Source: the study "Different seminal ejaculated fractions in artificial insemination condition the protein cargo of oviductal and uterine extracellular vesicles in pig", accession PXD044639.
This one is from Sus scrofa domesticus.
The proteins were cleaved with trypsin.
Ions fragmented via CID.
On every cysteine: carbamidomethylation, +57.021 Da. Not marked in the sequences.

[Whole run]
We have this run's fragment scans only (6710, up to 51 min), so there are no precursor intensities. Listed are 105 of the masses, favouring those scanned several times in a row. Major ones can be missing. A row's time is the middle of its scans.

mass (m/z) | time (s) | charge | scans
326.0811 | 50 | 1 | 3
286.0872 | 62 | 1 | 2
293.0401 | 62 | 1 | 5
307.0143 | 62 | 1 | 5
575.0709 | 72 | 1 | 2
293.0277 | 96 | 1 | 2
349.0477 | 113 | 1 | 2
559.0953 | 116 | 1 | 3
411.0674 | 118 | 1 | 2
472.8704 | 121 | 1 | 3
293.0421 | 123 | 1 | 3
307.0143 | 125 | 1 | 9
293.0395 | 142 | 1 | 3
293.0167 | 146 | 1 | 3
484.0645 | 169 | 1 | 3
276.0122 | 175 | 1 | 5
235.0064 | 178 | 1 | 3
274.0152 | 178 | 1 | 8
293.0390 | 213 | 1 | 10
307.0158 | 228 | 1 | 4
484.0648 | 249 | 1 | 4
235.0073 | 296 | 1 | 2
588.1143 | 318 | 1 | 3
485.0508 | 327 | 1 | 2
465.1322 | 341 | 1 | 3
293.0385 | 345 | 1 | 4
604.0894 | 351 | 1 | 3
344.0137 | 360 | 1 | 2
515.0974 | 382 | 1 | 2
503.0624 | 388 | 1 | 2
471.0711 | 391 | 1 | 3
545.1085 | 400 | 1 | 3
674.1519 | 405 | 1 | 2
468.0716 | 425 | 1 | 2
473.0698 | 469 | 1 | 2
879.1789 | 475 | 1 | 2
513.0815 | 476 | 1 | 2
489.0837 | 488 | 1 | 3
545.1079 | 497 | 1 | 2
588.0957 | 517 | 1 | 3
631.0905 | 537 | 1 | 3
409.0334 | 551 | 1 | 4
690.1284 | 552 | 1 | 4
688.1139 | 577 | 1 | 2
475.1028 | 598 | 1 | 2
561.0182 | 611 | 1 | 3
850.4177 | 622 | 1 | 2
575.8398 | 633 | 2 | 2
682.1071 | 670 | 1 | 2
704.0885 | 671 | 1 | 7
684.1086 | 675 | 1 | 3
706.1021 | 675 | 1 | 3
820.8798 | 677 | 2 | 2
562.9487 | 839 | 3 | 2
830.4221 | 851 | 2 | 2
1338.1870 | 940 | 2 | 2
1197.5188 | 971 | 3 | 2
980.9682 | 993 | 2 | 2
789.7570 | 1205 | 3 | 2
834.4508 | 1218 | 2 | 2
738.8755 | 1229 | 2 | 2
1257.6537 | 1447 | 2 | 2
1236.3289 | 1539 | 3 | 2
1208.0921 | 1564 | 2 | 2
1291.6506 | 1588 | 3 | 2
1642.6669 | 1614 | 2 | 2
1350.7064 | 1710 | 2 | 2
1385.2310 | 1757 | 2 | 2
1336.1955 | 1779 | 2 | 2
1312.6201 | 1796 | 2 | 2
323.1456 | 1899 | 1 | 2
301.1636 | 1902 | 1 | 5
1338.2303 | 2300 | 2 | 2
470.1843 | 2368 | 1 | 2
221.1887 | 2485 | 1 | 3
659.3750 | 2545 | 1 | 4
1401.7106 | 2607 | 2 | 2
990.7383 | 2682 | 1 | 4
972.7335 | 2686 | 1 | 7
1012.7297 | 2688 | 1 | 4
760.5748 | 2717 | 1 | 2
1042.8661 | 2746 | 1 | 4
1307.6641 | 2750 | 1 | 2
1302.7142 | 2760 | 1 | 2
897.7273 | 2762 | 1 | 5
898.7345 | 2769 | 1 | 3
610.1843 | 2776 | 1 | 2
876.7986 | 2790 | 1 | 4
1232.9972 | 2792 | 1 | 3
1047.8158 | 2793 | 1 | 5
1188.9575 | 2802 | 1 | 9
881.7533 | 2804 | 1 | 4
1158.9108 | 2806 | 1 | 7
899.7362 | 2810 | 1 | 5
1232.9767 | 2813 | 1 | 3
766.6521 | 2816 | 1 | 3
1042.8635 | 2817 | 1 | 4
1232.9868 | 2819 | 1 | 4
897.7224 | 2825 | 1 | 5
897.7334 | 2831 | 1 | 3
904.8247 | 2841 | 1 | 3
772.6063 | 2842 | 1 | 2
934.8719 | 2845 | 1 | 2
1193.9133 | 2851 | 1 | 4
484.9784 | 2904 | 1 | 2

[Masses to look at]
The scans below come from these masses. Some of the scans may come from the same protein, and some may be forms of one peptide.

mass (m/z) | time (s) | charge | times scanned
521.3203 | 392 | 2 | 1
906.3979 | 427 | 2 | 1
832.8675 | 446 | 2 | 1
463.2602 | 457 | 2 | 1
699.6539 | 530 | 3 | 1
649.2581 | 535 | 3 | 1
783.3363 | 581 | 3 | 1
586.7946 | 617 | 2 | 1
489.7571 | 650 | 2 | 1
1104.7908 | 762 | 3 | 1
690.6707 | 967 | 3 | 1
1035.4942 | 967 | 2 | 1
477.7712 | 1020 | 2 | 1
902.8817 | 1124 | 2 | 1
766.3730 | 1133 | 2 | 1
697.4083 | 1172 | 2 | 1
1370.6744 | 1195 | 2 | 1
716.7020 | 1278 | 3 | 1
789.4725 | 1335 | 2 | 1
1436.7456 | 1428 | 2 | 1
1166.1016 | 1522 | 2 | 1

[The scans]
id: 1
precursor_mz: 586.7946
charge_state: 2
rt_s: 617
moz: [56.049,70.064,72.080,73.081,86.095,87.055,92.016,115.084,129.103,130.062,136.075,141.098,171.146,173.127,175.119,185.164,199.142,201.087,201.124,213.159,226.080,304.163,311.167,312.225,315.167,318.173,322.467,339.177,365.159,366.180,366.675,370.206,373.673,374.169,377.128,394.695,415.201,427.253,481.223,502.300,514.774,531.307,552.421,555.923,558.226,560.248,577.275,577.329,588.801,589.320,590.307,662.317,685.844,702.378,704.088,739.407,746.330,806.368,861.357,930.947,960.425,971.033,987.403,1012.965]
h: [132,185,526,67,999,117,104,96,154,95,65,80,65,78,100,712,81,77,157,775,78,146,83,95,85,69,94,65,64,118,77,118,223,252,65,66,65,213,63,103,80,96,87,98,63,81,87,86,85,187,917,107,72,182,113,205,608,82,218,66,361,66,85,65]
Ion assignments: y1 175.12; y2 304.16; y6 746.33; y6 2+ 373.67; y7 861.36; y8 960.43; b2 213.16; b3 312.23; b4 427.25; y6-NH3 2+ 365.16; a2 185.16; int(VV) 199.14; immonium P 70.06; immonium V 72.08; immonium L/I 86.10
Best hit: LVVDPETDER
Chance of being right: 0.98
Protein: Na(+)/H(+) exchange regulatory cofactor NHE-RF (NHERF1, A0A4X1SHQ2)

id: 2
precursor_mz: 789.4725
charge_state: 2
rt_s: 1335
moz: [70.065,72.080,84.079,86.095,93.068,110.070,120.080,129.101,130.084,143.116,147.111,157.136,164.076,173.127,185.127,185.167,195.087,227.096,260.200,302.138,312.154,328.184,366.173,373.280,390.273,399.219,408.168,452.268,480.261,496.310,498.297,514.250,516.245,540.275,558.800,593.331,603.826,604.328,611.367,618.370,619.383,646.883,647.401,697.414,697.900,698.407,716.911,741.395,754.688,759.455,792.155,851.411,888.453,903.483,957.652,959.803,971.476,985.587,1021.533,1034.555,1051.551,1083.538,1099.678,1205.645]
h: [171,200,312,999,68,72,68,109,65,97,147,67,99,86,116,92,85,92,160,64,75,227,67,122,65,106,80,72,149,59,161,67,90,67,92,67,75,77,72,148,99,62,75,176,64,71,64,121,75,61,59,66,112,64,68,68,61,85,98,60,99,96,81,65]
Ion assignments: y1 147.11; y2 260.20; y3 373.28; y9 985.59; y11 2+ 618.37; y12 2+ 646.88; y13 2+ 697.41; b2 185.13; b5 480.26; b6 593.33; b8 851.41; b10 1021.53; b12 1205.65; y1-H2O 129.10; y1-NH3 130.08; b11-H2O 2+ 558.80; a2 157.14; int(GH) 195.09; immonium V 72.08; immonium K-NH3 84.08; immonium L/I 86.10; immonium H 110.07
Best hit: ALTGHLEEVALALLK
Chance of being right: 0.99
Protein: Annexin A1 (ANXA1, P19619)

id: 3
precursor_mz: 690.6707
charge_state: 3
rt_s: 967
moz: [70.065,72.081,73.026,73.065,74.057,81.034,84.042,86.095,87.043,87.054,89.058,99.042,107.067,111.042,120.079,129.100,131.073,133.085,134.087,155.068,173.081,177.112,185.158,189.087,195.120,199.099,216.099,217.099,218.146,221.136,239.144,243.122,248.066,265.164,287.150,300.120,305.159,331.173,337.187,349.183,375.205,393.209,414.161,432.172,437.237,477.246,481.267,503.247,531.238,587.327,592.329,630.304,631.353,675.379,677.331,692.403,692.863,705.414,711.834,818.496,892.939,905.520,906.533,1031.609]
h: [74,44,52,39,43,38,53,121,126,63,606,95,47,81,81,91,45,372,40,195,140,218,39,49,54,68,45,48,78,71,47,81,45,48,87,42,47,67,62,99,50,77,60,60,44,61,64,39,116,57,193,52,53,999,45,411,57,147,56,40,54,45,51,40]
Ion assignments: y2 218.15; y6 592.33; y7 705.41; y8 818.50; y9 905.52; y12 2+ 677.33; b4 432.17; b5 531.24; b6 630.30; y13-H2O 2+ 711.83; b3-H2O 300.12; b4-H2O 414.16; a2 189.09; a5 503.25; immonium V 72.08; immonium L/I 86.10; immonium N 87.05
Best hit: DTTNVVSCCQSLLSSTVAK
Chance of being right: 0.99
Protein: Sodium/nucleoside cotransporter (SLC28A3, A0A8D0MQS3)

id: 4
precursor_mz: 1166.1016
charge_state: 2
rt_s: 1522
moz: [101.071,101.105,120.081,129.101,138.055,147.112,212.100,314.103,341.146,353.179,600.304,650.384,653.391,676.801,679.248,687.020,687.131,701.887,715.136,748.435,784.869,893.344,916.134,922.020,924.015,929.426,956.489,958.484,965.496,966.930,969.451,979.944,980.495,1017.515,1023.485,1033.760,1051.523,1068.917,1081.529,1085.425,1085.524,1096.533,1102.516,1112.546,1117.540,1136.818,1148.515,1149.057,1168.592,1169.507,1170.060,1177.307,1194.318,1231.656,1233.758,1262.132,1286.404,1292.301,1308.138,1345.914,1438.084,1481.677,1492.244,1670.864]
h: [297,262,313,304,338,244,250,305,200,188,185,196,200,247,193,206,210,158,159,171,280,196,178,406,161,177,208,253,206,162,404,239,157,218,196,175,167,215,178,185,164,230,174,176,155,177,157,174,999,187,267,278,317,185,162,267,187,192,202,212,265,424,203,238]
Ion assignments: y1 147.11; y5 650.38; b7 748.44; b10 1051.52; b14 2+ 784.87; b17 2+ 979.94; y1-H2O 129.10; immonium K 101.11
Best hit: IGLLDHVTSDWESDINYLLK
Chance of being right: 0.90
Protein: Angiotensin-converting enzyme (ACE, F1RRW5)

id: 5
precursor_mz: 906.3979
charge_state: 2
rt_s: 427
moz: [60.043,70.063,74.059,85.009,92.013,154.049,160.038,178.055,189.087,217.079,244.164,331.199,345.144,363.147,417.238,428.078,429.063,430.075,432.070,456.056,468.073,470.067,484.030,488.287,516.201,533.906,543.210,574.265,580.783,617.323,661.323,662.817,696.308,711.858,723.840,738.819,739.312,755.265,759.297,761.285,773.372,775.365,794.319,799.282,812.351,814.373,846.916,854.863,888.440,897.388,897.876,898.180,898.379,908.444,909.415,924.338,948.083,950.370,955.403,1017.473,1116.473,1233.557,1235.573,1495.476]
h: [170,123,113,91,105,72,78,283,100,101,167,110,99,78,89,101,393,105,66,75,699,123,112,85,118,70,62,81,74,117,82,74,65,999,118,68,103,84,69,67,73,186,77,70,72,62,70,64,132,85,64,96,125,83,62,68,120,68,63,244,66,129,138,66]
Ion assignments: y2 244.16; y3 331.20; y6 661.32; y7 775.37; y8 888.44; y9 1017.47; y11 1233.56; y15 2+ 812.35; b2 189.09; b4 363.15; b9 924.34; b4-H2O 345.14; precursor-H2O 2+ 897.39; precursor-NH3 2+ 897.88; immonium P 70.06; immonium T 74.06; precursor-NH3 2+ iso1 898.38
Best hit: STSSDTSEELNSQDSPK
Chance of being right: 0.99
Protein: Na(+)/H(+) exchange regulatory cofactor NHE-RF (NHERF1, A0A4X1SHQ2)

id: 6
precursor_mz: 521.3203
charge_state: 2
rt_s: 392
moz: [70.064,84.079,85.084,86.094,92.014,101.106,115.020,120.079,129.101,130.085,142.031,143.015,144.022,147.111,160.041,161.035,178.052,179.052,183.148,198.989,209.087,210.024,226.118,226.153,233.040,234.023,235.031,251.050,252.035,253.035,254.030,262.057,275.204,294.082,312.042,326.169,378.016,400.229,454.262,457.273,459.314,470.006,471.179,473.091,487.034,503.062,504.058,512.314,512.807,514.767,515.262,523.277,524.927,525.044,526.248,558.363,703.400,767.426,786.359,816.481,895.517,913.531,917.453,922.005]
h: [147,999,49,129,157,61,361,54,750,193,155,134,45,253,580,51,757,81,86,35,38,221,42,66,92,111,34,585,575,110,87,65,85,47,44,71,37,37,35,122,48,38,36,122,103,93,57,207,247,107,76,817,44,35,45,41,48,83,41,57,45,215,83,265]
Ion assignments: y1 147.11; y2 275.20; y6 703.40; y7 816.48; y8 913.53; y8 2+ 457.27; b2 226.15; b4 454.26; b7 767.43; b8 895.52; y1-H2O 129.10; y1-NH3 130.09; y7-NH3 2+ 400.23; a1 101.11; precursor-H2O 2+ 512.31; precursor-NH3 2+ 512.81; immonium P 70.06; immonium K-NH3 84.08; immonium L/I 86.09; immonium K-NH3 iso1 85.08
Best hit: KPLDEALKK
Chance of being right: 0.80
Protein: Annexin A1 (ANXA1, P19619), if the peptide is right

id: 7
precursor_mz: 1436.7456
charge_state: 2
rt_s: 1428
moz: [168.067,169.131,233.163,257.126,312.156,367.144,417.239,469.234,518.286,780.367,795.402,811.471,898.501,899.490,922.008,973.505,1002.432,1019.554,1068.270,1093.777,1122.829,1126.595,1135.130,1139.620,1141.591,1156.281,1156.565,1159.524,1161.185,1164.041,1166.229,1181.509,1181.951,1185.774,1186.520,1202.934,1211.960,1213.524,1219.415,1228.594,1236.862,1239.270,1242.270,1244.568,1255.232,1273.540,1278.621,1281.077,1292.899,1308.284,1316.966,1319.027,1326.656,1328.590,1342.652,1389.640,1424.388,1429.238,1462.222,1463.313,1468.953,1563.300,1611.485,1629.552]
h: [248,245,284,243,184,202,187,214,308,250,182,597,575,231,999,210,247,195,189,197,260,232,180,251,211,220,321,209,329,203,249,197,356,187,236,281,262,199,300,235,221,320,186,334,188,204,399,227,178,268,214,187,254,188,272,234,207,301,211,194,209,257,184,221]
Ion assignments: y4 417.24; y5 518.29; y11 1126.60; b11 1228.59; b4-H2O 469.23
Best hit: EPLFEPVTSLDSFGNLEVSPPVTVNGK
Chance of being right: 0.60
Protein: Protein-arginine deiminase (A0A8D1EJ03), if the peptide is right

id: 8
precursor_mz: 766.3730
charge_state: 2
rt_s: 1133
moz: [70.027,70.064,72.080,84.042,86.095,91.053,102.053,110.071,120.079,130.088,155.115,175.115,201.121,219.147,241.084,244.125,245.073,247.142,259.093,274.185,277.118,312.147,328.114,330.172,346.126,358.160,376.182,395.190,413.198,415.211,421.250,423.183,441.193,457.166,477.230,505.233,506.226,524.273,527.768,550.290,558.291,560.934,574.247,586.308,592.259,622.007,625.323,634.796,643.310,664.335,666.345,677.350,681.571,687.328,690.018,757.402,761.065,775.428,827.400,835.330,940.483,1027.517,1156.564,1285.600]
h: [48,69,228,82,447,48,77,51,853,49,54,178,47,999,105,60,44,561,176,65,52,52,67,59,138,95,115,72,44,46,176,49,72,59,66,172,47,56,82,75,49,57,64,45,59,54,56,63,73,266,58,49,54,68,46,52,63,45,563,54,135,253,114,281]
Ion assignments: y1 175.12; y2 274.19; y3 421.25; y4 550.29; y5 664.34; y6 827.40; y7 940.48; y8 1027.52; y9 1156.56; y10 1285.60; y10 2+ 643.31; b2 247.14; b3 376.18; b4 505.23; b5 592.26; y10-NH3 2+ 634.80; b5-H2O 574.25; b6-H2O 687.33; a2 219.15; a4 477.23; int(SI) 201.12; int(EE) 259.09; int(EF) 277.12; int(VEE) 358.16; immonium V 72.08; immonium E-H2O 84.04; immonium L/I 86.10; immonium F 120.08
Best hit: FVEESIYNEFVR
Chance of being right: 0.99
Protein: Aldehyde dehydrogenase 1A1 (ALDH1A1, I3LRS5)

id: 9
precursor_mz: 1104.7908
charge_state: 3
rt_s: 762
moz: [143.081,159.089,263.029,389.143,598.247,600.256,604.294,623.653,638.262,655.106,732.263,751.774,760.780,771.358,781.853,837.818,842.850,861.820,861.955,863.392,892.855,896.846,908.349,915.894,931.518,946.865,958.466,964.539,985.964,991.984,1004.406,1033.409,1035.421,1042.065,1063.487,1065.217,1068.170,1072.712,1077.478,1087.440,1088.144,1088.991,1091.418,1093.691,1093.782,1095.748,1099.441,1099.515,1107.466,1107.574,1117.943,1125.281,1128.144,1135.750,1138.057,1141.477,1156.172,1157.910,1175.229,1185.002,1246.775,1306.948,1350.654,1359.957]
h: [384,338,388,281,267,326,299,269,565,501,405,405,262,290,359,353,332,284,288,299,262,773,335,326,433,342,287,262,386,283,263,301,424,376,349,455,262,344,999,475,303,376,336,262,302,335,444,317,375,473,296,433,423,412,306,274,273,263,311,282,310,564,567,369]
Ion assignments: y5 604.29; y10 1077.48; b6 732.26; b9 1033.41; b11 2+ 638.26; b15 2+ 896.85; b13-NH3 2+ 751.77
Best hit: DEGCRNPGFQNDEICVESQNTSGNDNSLR
Chance of being right: 0.60
Protein: Sodium/nucleoside cotransporter (SLC28A3, A0A8D0MQS3), if the peptide is right

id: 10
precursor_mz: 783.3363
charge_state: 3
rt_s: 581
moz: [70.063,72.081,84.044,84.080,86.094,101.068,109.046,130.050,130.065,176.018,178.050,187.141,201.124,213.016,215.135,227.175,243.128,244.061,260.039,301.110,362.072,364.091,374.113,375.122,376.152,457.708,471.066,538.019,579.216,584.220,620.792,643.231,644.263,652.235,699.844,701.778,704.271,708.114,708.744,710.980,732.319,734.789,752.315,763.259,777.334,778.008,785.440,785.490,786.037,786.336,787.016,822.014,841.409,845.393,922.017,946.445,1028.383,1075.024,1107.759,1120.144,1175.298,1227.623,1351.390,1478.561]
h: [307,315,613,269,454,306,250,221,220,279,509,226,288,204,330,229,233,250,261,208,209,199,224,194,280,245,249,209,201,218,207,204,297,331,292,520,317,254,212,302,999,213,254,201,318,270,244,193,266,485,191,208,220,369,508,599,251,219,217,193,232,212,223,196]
Ion assignments: y6 732.32; y7 845.39; y8 946.45; b3 374.11; b11 2+ 652.24; b12 2+ 701.78; b13 2+ 752.32; b9-H2O 1028.38; b10-H2O 2+ 579.22; b11-H2O 2+ 643.23; precursor-H2O 3+ 777.33; immonium P 70.06; immonium V 72.08; immonium E-H2O 84.04; immonium K-NH3 84.08; immonium L/I 86.09
Best hit: EDEN[Deamidated]GKQDEEQVTIEEDSPR
Chance of being right: 0.35
Next best: EDENGKQ[Deamidated]DEEQVTIEEDSPR, probability 0.05
These differ only in where the modification sits.
Protein: Sodium/nucleoside cotransporter (SLC28A3, A0A8D0MQS3), if the peptide is right

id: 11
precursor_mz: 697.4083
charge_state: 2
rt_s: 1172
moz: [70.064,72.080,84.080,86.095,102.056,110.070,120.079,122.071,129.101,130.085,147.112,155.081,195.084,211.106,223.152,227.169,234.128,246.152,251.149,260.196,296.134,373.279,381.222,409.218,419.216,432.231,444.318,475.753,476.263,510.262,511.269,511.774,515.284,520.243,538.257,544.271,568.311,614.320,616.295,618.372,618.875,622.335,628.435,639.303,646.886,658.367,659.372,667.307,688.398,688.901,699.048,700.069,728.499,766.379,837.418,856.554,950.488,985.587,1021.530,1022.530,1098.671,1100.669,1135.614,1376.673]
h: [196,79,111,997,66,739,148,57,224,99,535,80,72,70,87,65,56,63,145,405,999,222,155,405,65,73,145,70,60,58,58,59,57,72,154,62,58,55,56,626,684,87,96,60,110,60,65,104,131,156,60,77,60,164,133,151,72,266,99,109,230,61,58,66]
Compared with scan 2, the neutral mass is about 184.13 Da lighter. Shared peaks include scan 2's y1, y2, y3, y9, y11 2+ and y12 2+. Moved by the same mass: that scan's b5 to 296.13 (b3 here), b10 to 837.42 (b8 here), b12 to 1021.53 (b10 here).
Ion assignments: y1 147.11; y2 260.20; y3 373.28; y4 444.32; y6 628.44; y8 856.55; y9 985.59; y10 1098.67; y11 2+ 618.37; y12 2+ 646.89; b3 296.13; b4 409.22; b5 538.26; b6 667.31; b7 766.38; b8 837.42; b8 2+ 419.22; b9 950.49; b9 2+ 475.75; b10 1021.53; b10 2+ 511.27; y1-H2O 129.10; y1-NH3 130.09; b5-H2O 520.24; a4 381.22; precursor-H2O 2+ 688.40; precursor-NH3 2+ 688.90; int(HL) 251.15; immonium V 72.08; immonium K-NH3 84.08; immonium L/I 86.10; immonium E 102.06; immonium H 110.07; b10 2+ iso1 511.77; y11 2+ iso1 618.88; b10 iso1 1022.53
Best hit: TGHLEEVALALLK
Chance of being right: 0.99
Protein: Annexin A1 (ANXA1, P19619)

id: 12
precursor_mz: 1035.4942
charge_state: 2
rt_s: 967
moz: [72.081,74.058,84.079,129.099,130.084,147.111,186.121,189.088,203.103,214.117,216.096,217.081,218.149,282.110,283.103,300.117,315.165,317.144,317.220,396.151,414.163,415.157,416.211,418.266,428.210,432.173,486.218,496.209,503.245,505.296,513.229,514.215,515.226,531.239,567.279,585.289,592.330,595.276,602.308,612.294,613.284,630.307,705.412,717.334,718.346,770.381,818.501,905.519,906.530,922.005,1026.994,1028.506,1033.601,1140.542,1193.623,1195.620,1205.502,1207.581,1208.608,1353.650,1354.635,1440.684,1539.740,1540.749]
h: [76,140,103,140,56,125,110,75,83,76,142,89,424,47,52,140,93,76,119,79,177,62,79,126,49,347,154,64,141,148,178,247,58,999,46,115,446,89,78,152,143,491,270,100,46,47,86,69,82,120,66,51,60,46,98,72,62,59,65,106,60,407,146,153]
Same neutral mass as scan 3, at another charge and at about the same time. The peaks in common include that scan's b4, b5, b6, y2, y6, y7, y8 and y9.
Ion assignments: y1 147.11; y2 218.15; y3 317.22; y4 418.27; y5 505.30; y6 592.33; y7 705.41; y8 818.50; y9 905.52; y10 1033.60; y11 1193.62; y12 1353.65; y13 1440.68; y14 1539.74; y14 2+ 770.38; b2 217.08; b4 432.17; b5 531.24; b6 630.31; b7 717.33; y1-NH3 130.08; b3-H2O 300.12; b4-H2O 414.16; b5-H2O 513.23; b5-NH3 514.22; b6-H2O 612.29; b6-NH3 613.28; a2 189.09; a5 503.25; precursor-NH3 2+ 1026.99; int(NV-CO) 186.12; int(TT) 203.10; int(NV) 214.12; int(TN) 216.10; int(TNV) 315.17; int(TTN) 317.14; int(TTNV) 416.21; immonium V 72.08; immonium K-NH3 84.08; y14 iso1 1540.75
Best hit: DTTNVVSCCQSLLSSTVAK
Chance of being right: 0.99
Protein: Sodium/nucleoside cotransporter (SLC28A3, A0A8D0MQS3)

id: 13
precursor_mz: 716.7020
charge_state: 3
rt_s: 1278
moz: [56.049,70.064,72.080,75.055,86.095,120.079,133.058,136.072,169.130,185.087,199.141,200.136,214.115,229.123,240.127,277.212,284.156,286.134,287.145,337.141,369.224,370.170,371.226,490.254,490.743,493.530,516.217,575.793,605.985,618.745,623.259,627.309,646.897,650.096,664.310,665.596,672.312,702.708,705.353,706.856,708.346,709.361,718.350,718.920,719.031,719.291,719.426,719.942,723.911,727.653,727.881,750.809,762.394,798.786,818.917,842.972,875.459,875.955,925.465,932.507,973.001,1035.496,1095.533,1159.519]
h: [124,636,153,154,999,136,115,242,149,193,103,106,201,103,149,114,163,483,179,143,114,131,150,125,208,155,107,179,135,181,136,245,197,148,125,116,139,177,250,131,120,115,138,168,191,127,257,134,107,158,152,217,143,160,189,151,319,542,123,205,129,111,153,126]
Ion assignments: y8 2+ 490.74; y10 2+ 575.79; y13 2+ 705.35; y15 2+ 818.92; y16 2+ 875.46; immonium P 70.06; immonium V 72.08; immonium L/I 86.10; y16 2+ iso1 875.96
Best hit: DGLILNIASTGIHDLPVDER
Chance of being right: 0.90
Protein: Polyunsaturated fatty acid lipoxygenase ALOX15 (ALOX15, P16469)

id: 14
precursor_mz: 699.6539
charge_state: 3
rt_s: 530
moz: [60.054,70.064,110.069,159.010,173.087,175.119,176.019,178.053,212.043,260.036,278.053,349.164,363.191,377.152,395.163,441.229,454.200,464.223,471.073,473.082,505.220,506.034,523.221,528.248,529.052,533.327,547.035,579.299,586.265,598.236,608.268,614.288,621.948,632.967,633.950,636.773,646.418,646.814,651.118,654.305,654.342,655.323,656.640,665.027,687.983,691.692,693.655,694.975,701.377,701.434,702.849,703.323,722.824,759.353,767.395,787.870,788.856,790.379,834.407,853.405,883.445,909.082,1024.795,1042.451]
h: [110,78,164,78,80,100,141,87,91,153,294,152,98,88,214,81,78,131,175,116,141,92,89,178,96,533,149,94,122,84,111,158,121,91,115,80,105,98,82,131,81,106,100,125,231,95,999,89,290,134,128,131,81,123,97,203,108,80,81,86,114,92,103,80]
Ion assignments: y1 175.12; y3 363.19; y5 654.31; y6 767.40; y8 1042.45; y12 2+ 759.35; y13 2+ 787.87; y17 3+ 656.64; b4 395.16; b5 523.22; b8 790.38; b9 2+ 464.22; b10 2+ 528.25; b11 2+ 608.27; b4-H2O 377.15; b5-H2O 505.22; a2 173.09; precursor-H2O 3+ 693.66; immonium P 70.06; immonium H 110.07
Best hit: EAGHQGPLHQCDIYQSTR
Chance of being right: 0.99
Protein: Angiotensin-converting enzyme (ACE, F1RRW5)

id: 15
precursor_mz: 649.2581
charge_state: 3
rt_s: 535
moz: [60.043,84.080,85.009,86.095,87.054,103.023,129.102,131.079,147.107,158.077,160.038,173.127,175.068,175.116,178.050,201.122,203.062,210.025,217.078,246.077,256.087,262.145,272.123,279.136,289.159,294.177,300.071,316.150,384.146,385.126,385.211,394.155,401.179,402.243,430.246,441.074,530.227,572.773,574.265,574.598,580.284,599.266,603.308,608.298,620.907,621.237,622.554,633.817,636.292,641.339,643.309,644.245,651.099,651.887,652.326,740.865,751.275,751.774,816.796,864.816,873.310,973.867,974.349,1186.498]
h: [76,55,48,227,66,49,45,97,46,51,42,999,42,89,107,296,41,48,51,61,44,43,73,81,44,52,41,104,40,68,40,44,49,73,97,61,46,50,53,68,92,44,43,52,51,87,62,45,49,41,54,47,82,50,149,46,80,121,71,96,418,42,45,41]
Ion assignments: y2 294.18; y12 2+ 751.28; y14 2+ 873.31; b2 201.12; b3 316.15; y1-H2O 129.10; a2 173.13; int(CHS) 385.13; immonium S 60.04; immonium K-NH3 84.08; immonium L/I 86.10; y12 2+ iso1 751.77
Best hit: SLDECCHSEDSTACFK
Chance of being right: 0.90
Protein: Vitamin D-binding protein (GC, A0A8D0T3D6)

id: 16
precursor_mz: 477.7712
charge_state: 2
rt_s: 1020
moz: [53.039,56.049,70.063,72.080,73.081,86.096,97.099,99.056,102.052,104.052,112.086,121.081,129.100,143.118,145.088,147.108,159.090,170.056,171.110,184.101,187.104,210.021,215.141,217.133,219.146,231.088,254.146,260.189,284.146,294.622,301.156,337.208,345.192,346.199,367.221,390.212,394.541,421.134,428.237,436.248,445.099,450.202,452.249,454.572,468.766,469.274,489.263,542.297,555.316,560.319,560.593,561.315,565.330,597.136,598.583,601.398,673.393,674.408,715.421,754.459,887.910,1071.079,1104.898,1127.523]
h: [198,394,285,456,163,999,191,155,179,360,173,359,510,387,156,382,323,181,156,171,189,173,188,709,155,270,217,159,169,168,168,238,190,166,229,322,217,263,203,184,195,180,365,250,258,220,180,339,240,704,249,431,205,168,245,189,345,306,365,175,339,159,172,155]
Ion assignments: nothing assigned
Best hit: unidentified

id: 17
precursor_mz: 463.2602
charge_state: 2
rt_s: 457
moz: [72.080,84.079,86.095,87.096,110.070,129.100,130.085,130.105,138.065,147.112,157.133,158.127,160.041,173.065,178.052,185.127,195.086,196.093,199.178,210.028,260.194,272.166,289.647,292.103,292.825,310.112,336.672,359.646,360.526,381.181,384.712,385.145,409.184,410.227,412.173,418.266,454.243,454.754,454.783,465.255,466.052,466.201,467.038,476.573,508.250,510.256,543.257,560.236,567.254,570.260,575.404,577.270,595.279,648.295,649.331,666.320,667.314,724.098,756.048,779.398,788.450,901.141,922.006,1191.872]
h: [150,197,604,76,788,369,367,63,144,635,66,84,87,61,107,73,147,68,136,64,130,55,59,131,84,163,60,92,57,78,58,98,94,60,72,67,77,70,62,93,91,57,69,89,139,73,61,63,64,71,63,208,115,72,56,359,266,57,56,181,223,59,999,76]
Ion assignments: y1 147.11; y2 260.19; y4 418.27; y8 788.45; b2 195.09; b3 310.11; b4 409.18; b5 508.25; b6 595.28; b7 666.32; b8 779.40; y1-H2O 129.10; y1-NH3 130.09; b3-H2O 292.10; b4-H2O 2+ 196.09; b6-H2O 577.27; b7-H2O 648.30; precursor-H2O 2+ 454.24; int(AI-CO) 157.13; int(AI) 185.13; immonium V 72.08; immonium K-NH3 84.08; immonium L/I 86.10; immonium H 110.07; y1-H2O iso1 130.11
Best hit: HGDVVSAIK
Chance of being right: 0.99
Protein: Na(+)/H(+) exchange regulatory cofactor NHE-RF (NHERF1, A0A4X1SHQ2)

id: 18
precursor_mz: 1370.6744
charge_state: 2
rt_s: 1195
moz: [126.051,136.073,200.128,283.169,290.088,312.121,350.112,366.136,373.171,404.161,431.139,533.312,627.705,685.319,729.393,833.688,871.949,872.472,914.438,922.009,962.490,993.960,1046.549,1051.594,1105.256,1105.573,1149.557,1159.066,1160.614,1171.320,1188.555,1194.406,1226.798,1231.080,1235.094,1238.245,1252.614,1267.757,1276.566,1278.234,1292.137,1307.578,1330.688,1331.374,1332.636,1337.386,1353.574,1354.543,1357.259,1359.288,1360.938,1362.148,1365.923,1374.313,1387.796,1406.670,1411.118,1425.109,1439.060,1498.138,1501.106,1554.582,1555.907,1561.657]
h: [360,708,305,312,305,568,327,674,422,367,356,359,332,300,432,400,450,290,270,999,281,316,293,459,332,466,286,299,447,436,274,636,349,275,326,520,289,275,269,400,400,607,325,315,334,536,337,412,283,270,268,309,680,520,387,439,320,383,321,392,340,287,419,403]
Ion assignments: b3 373.17; b14 1354.54; b7-H2O 685.32; precursor-NH3 2+ 1362.15
Best hit: KEDTAASSTSSSSDPVLDFNISLAVAK
Chance of being right: 0.60
Next best: GRGGGPGRGGGAGAGPGPGAGAGAGPGPGAATEAR, probability 0.10
The evidence is split between these peptides.
Protein: Na(+)/H(+) exchange regulatory cofactor NHE-RF (NHERF1, A0A4X1SHQ2), if the peptide is right

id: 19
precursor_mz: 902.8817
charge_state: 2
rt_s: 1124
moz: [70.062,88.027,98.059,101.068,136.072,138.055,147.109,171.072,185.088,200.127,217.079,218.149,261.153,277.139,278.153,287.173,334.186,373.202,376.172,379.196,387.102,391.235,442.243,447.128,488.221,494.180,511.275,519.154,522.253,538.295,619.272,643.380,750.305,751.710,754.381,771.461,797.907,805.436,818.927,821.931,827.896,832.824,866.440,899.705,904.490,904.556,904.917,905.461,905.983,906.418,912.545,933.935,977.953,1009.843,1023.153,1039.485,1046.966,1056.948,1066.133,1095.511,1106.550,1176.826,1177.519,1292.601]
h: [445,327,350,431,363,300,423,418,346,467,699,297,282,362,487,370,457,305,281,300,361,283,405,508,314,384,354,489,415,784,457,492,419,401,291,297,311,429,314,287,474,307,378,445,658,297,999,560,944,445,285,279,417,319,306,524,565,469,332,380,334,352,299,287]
Ion assignments: y2 278.15; y3 391.24; b2 217.08; b4 447.13
Best hit: SEDDGYEEDINFLMK
Chance of being right: 0.90
Protein: Angiotensin-converting enzyme (ACE, F1RRW5)

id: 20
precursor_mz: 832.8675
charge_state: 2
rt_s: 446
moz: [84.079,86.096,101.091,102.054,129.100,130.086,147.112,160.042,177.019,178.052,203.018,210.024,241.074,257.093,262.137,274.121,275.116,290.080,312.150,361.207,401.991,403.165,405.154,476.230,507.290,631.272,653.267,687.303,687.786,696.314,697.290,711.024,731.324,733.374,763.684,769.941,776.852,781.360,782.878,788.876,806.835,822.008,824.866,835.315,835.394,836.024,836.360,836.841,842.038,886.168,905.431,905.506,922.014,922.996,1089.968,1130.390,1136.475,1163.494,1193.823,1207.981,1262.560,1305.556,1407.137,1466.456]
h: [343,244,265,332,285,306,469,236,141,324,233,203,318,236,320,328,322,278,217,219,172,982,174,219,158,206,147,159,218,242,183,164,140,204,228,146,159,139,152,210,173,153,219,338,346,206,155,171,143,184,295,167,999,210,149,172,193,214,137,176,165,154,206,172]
Ion assignments: y1 147.11; y2 262.14; y3 361.21; y4 476.23; y6 733.37; y8 905.43; y10 1163.49; y11 1262.56; y12 2+ 696.31; b2 274.12; b3 403.17; b5 631.27; y1-H2O 129.10; y1-NH3 130.09; y12-H2O 2+ 687.30; y12-NH3 2+ 687.79; immonium K-NH3 84.08; immonium L/I 86.10; immonium E 102.05
Best hit: LCEVEEGDKEDVDK
Chance of being right: 0.99
Protein: Aldehyde dehydrogenase 1A1 (ALDH1A1, I3LRS5)

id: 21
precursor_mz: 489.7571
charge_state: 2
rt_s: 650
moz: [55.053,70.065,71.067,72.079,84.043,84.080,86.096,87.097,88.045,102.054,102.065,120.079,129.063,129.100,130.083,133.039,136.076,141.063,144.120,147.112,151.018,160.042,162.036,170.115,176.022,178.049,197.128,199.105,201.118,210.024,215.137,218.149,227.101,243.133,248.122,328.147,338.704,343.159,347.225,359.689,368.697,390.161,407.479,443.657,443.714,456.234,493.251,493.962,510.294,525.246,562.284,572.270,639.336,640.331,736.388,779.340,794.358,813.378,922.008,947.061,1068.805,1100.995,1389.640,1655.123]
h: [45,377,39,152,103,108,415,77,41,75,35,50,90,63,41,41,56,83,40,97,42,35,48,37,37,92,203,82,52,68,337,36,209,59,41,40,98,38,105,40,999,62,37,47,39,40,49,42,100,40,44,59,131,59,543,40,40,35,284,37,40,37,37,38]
Ion assignments: y1 147.11; y3 347.23; y4 510.29; y5 639.34; y6 736.39; y6 2+ 368.70; b2 243.13; y6-H2O 2+ 359.69; a1 102.05; a2 215.14; int(PE-CO) 199.11; int(PE) 227.10; immonium P 70.07; immonium V 72.08; immonium E-H2O 84.04; immonium K-NH3 84.08; immonium L/I 86.10; immonium Y 136.08
Best hit: ELPEYTVK
Chance of being right: 0.75
Protein: Vitamin D-binding protein (GC, A0A8D0T3D6), if the peptide is right

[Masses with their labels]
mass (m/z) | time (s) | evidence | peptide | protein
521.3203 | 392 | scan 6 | KPLDEALKK (uncertain) | ANXA1, if the peptide is right
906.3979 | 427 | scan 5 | STSSDTSEELNSQDSPK | NHERF1
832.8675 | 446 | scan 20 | LCEVEEGDKEDVDK | ALDH1A1
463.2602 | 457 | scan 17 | HGDVVSAIK | NHERF1
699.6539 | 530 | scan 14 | EAGHQGPLHQCDIYQSTR | ACE
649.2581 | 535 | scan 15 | SLDECCHSEDSTACFK | Vitamin D-binding protein (A0A8D0T3D6)
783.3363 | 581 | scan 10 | EDEN[Deamidated]GKQDEEQVTIEEDSPR (only a guess) | SLC28A3, if the peptide is right
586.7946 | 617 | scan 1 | LVVDPETDER | NHERF1
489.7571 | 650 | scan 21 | ELPEYTVK (uncertain) | Vitamin D-binding protein (A0A8D0T3D6), if the peptide is right
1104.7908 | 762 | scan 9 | DEGCRNPGFQNDEICVESQNTSGNDNSLR (uncertain) | SLC28A3, if the peptide is right
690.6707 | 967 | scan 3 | DTTNVVSCCQSLLSSTVAK | SLC28A3
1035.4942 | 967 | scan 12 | DTTNVVSCCQSLLSSTVAK | SLC28A3
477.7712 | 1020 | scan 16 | no label | -
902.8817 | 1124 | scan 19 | SEDDGYEEDINFLMK | ACE
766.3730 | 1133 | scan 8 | FVEESIYNEFVR | ALDH1A1
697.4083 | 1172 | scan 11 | TGHLEEVALALLK | ANXA1
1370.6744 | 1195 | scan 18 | KEDTAASSTSSSSDPVLDFNISLAVAK (uncertain) | NHERF1, if the peptide is right
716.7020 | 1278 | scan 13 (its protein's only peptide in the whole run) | DGLILNIASTGIHDLPVDER | ALOX15 (rests on one peptide)
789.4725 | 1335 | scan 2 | ALTGHLEEVALALLK | ANXA1
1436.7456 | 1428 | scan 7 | EPLFEPVTSLDSFGNLEVSPPVTVNGK (uncertain) | Protein-arginine deiminase (A0A8D1EJ03), if the peptide is right
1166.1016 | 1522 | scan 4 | IGLLDHVTSDWESDINYLLK | ACE

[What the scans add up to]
- Scans 1, 5 and 17: 3 peptides of Na(+)/H(+) exchange regulatory cofactor NHE-RF (NHERF1, A0A4X1SHQ2). These scans cover residues 89-98, 219-227 and 295-311 of its 365 residues. Scan 18 may belong here too.
- Scans 2 and 11: 2 peptides of Annexin A1 (ANXA1, P19619). These scans cover residues 99-113 of its 346 residues. Scan 6 may belong here too.
- Scans 4, 14 and 19: 3 peptides of Angiotensin-converting enzyme (ACE, F1RRW5). These scans cover residues 441-460, 550-567 and 1043-1057 of its 1309 residues.
- Scans 8 and 20: 2 peptides of Aldehyde dehydrogenase 1A1 (ALDH1A1, I3LRS5). These scans cover residues 49-62 and 310-321 of its 501 residues.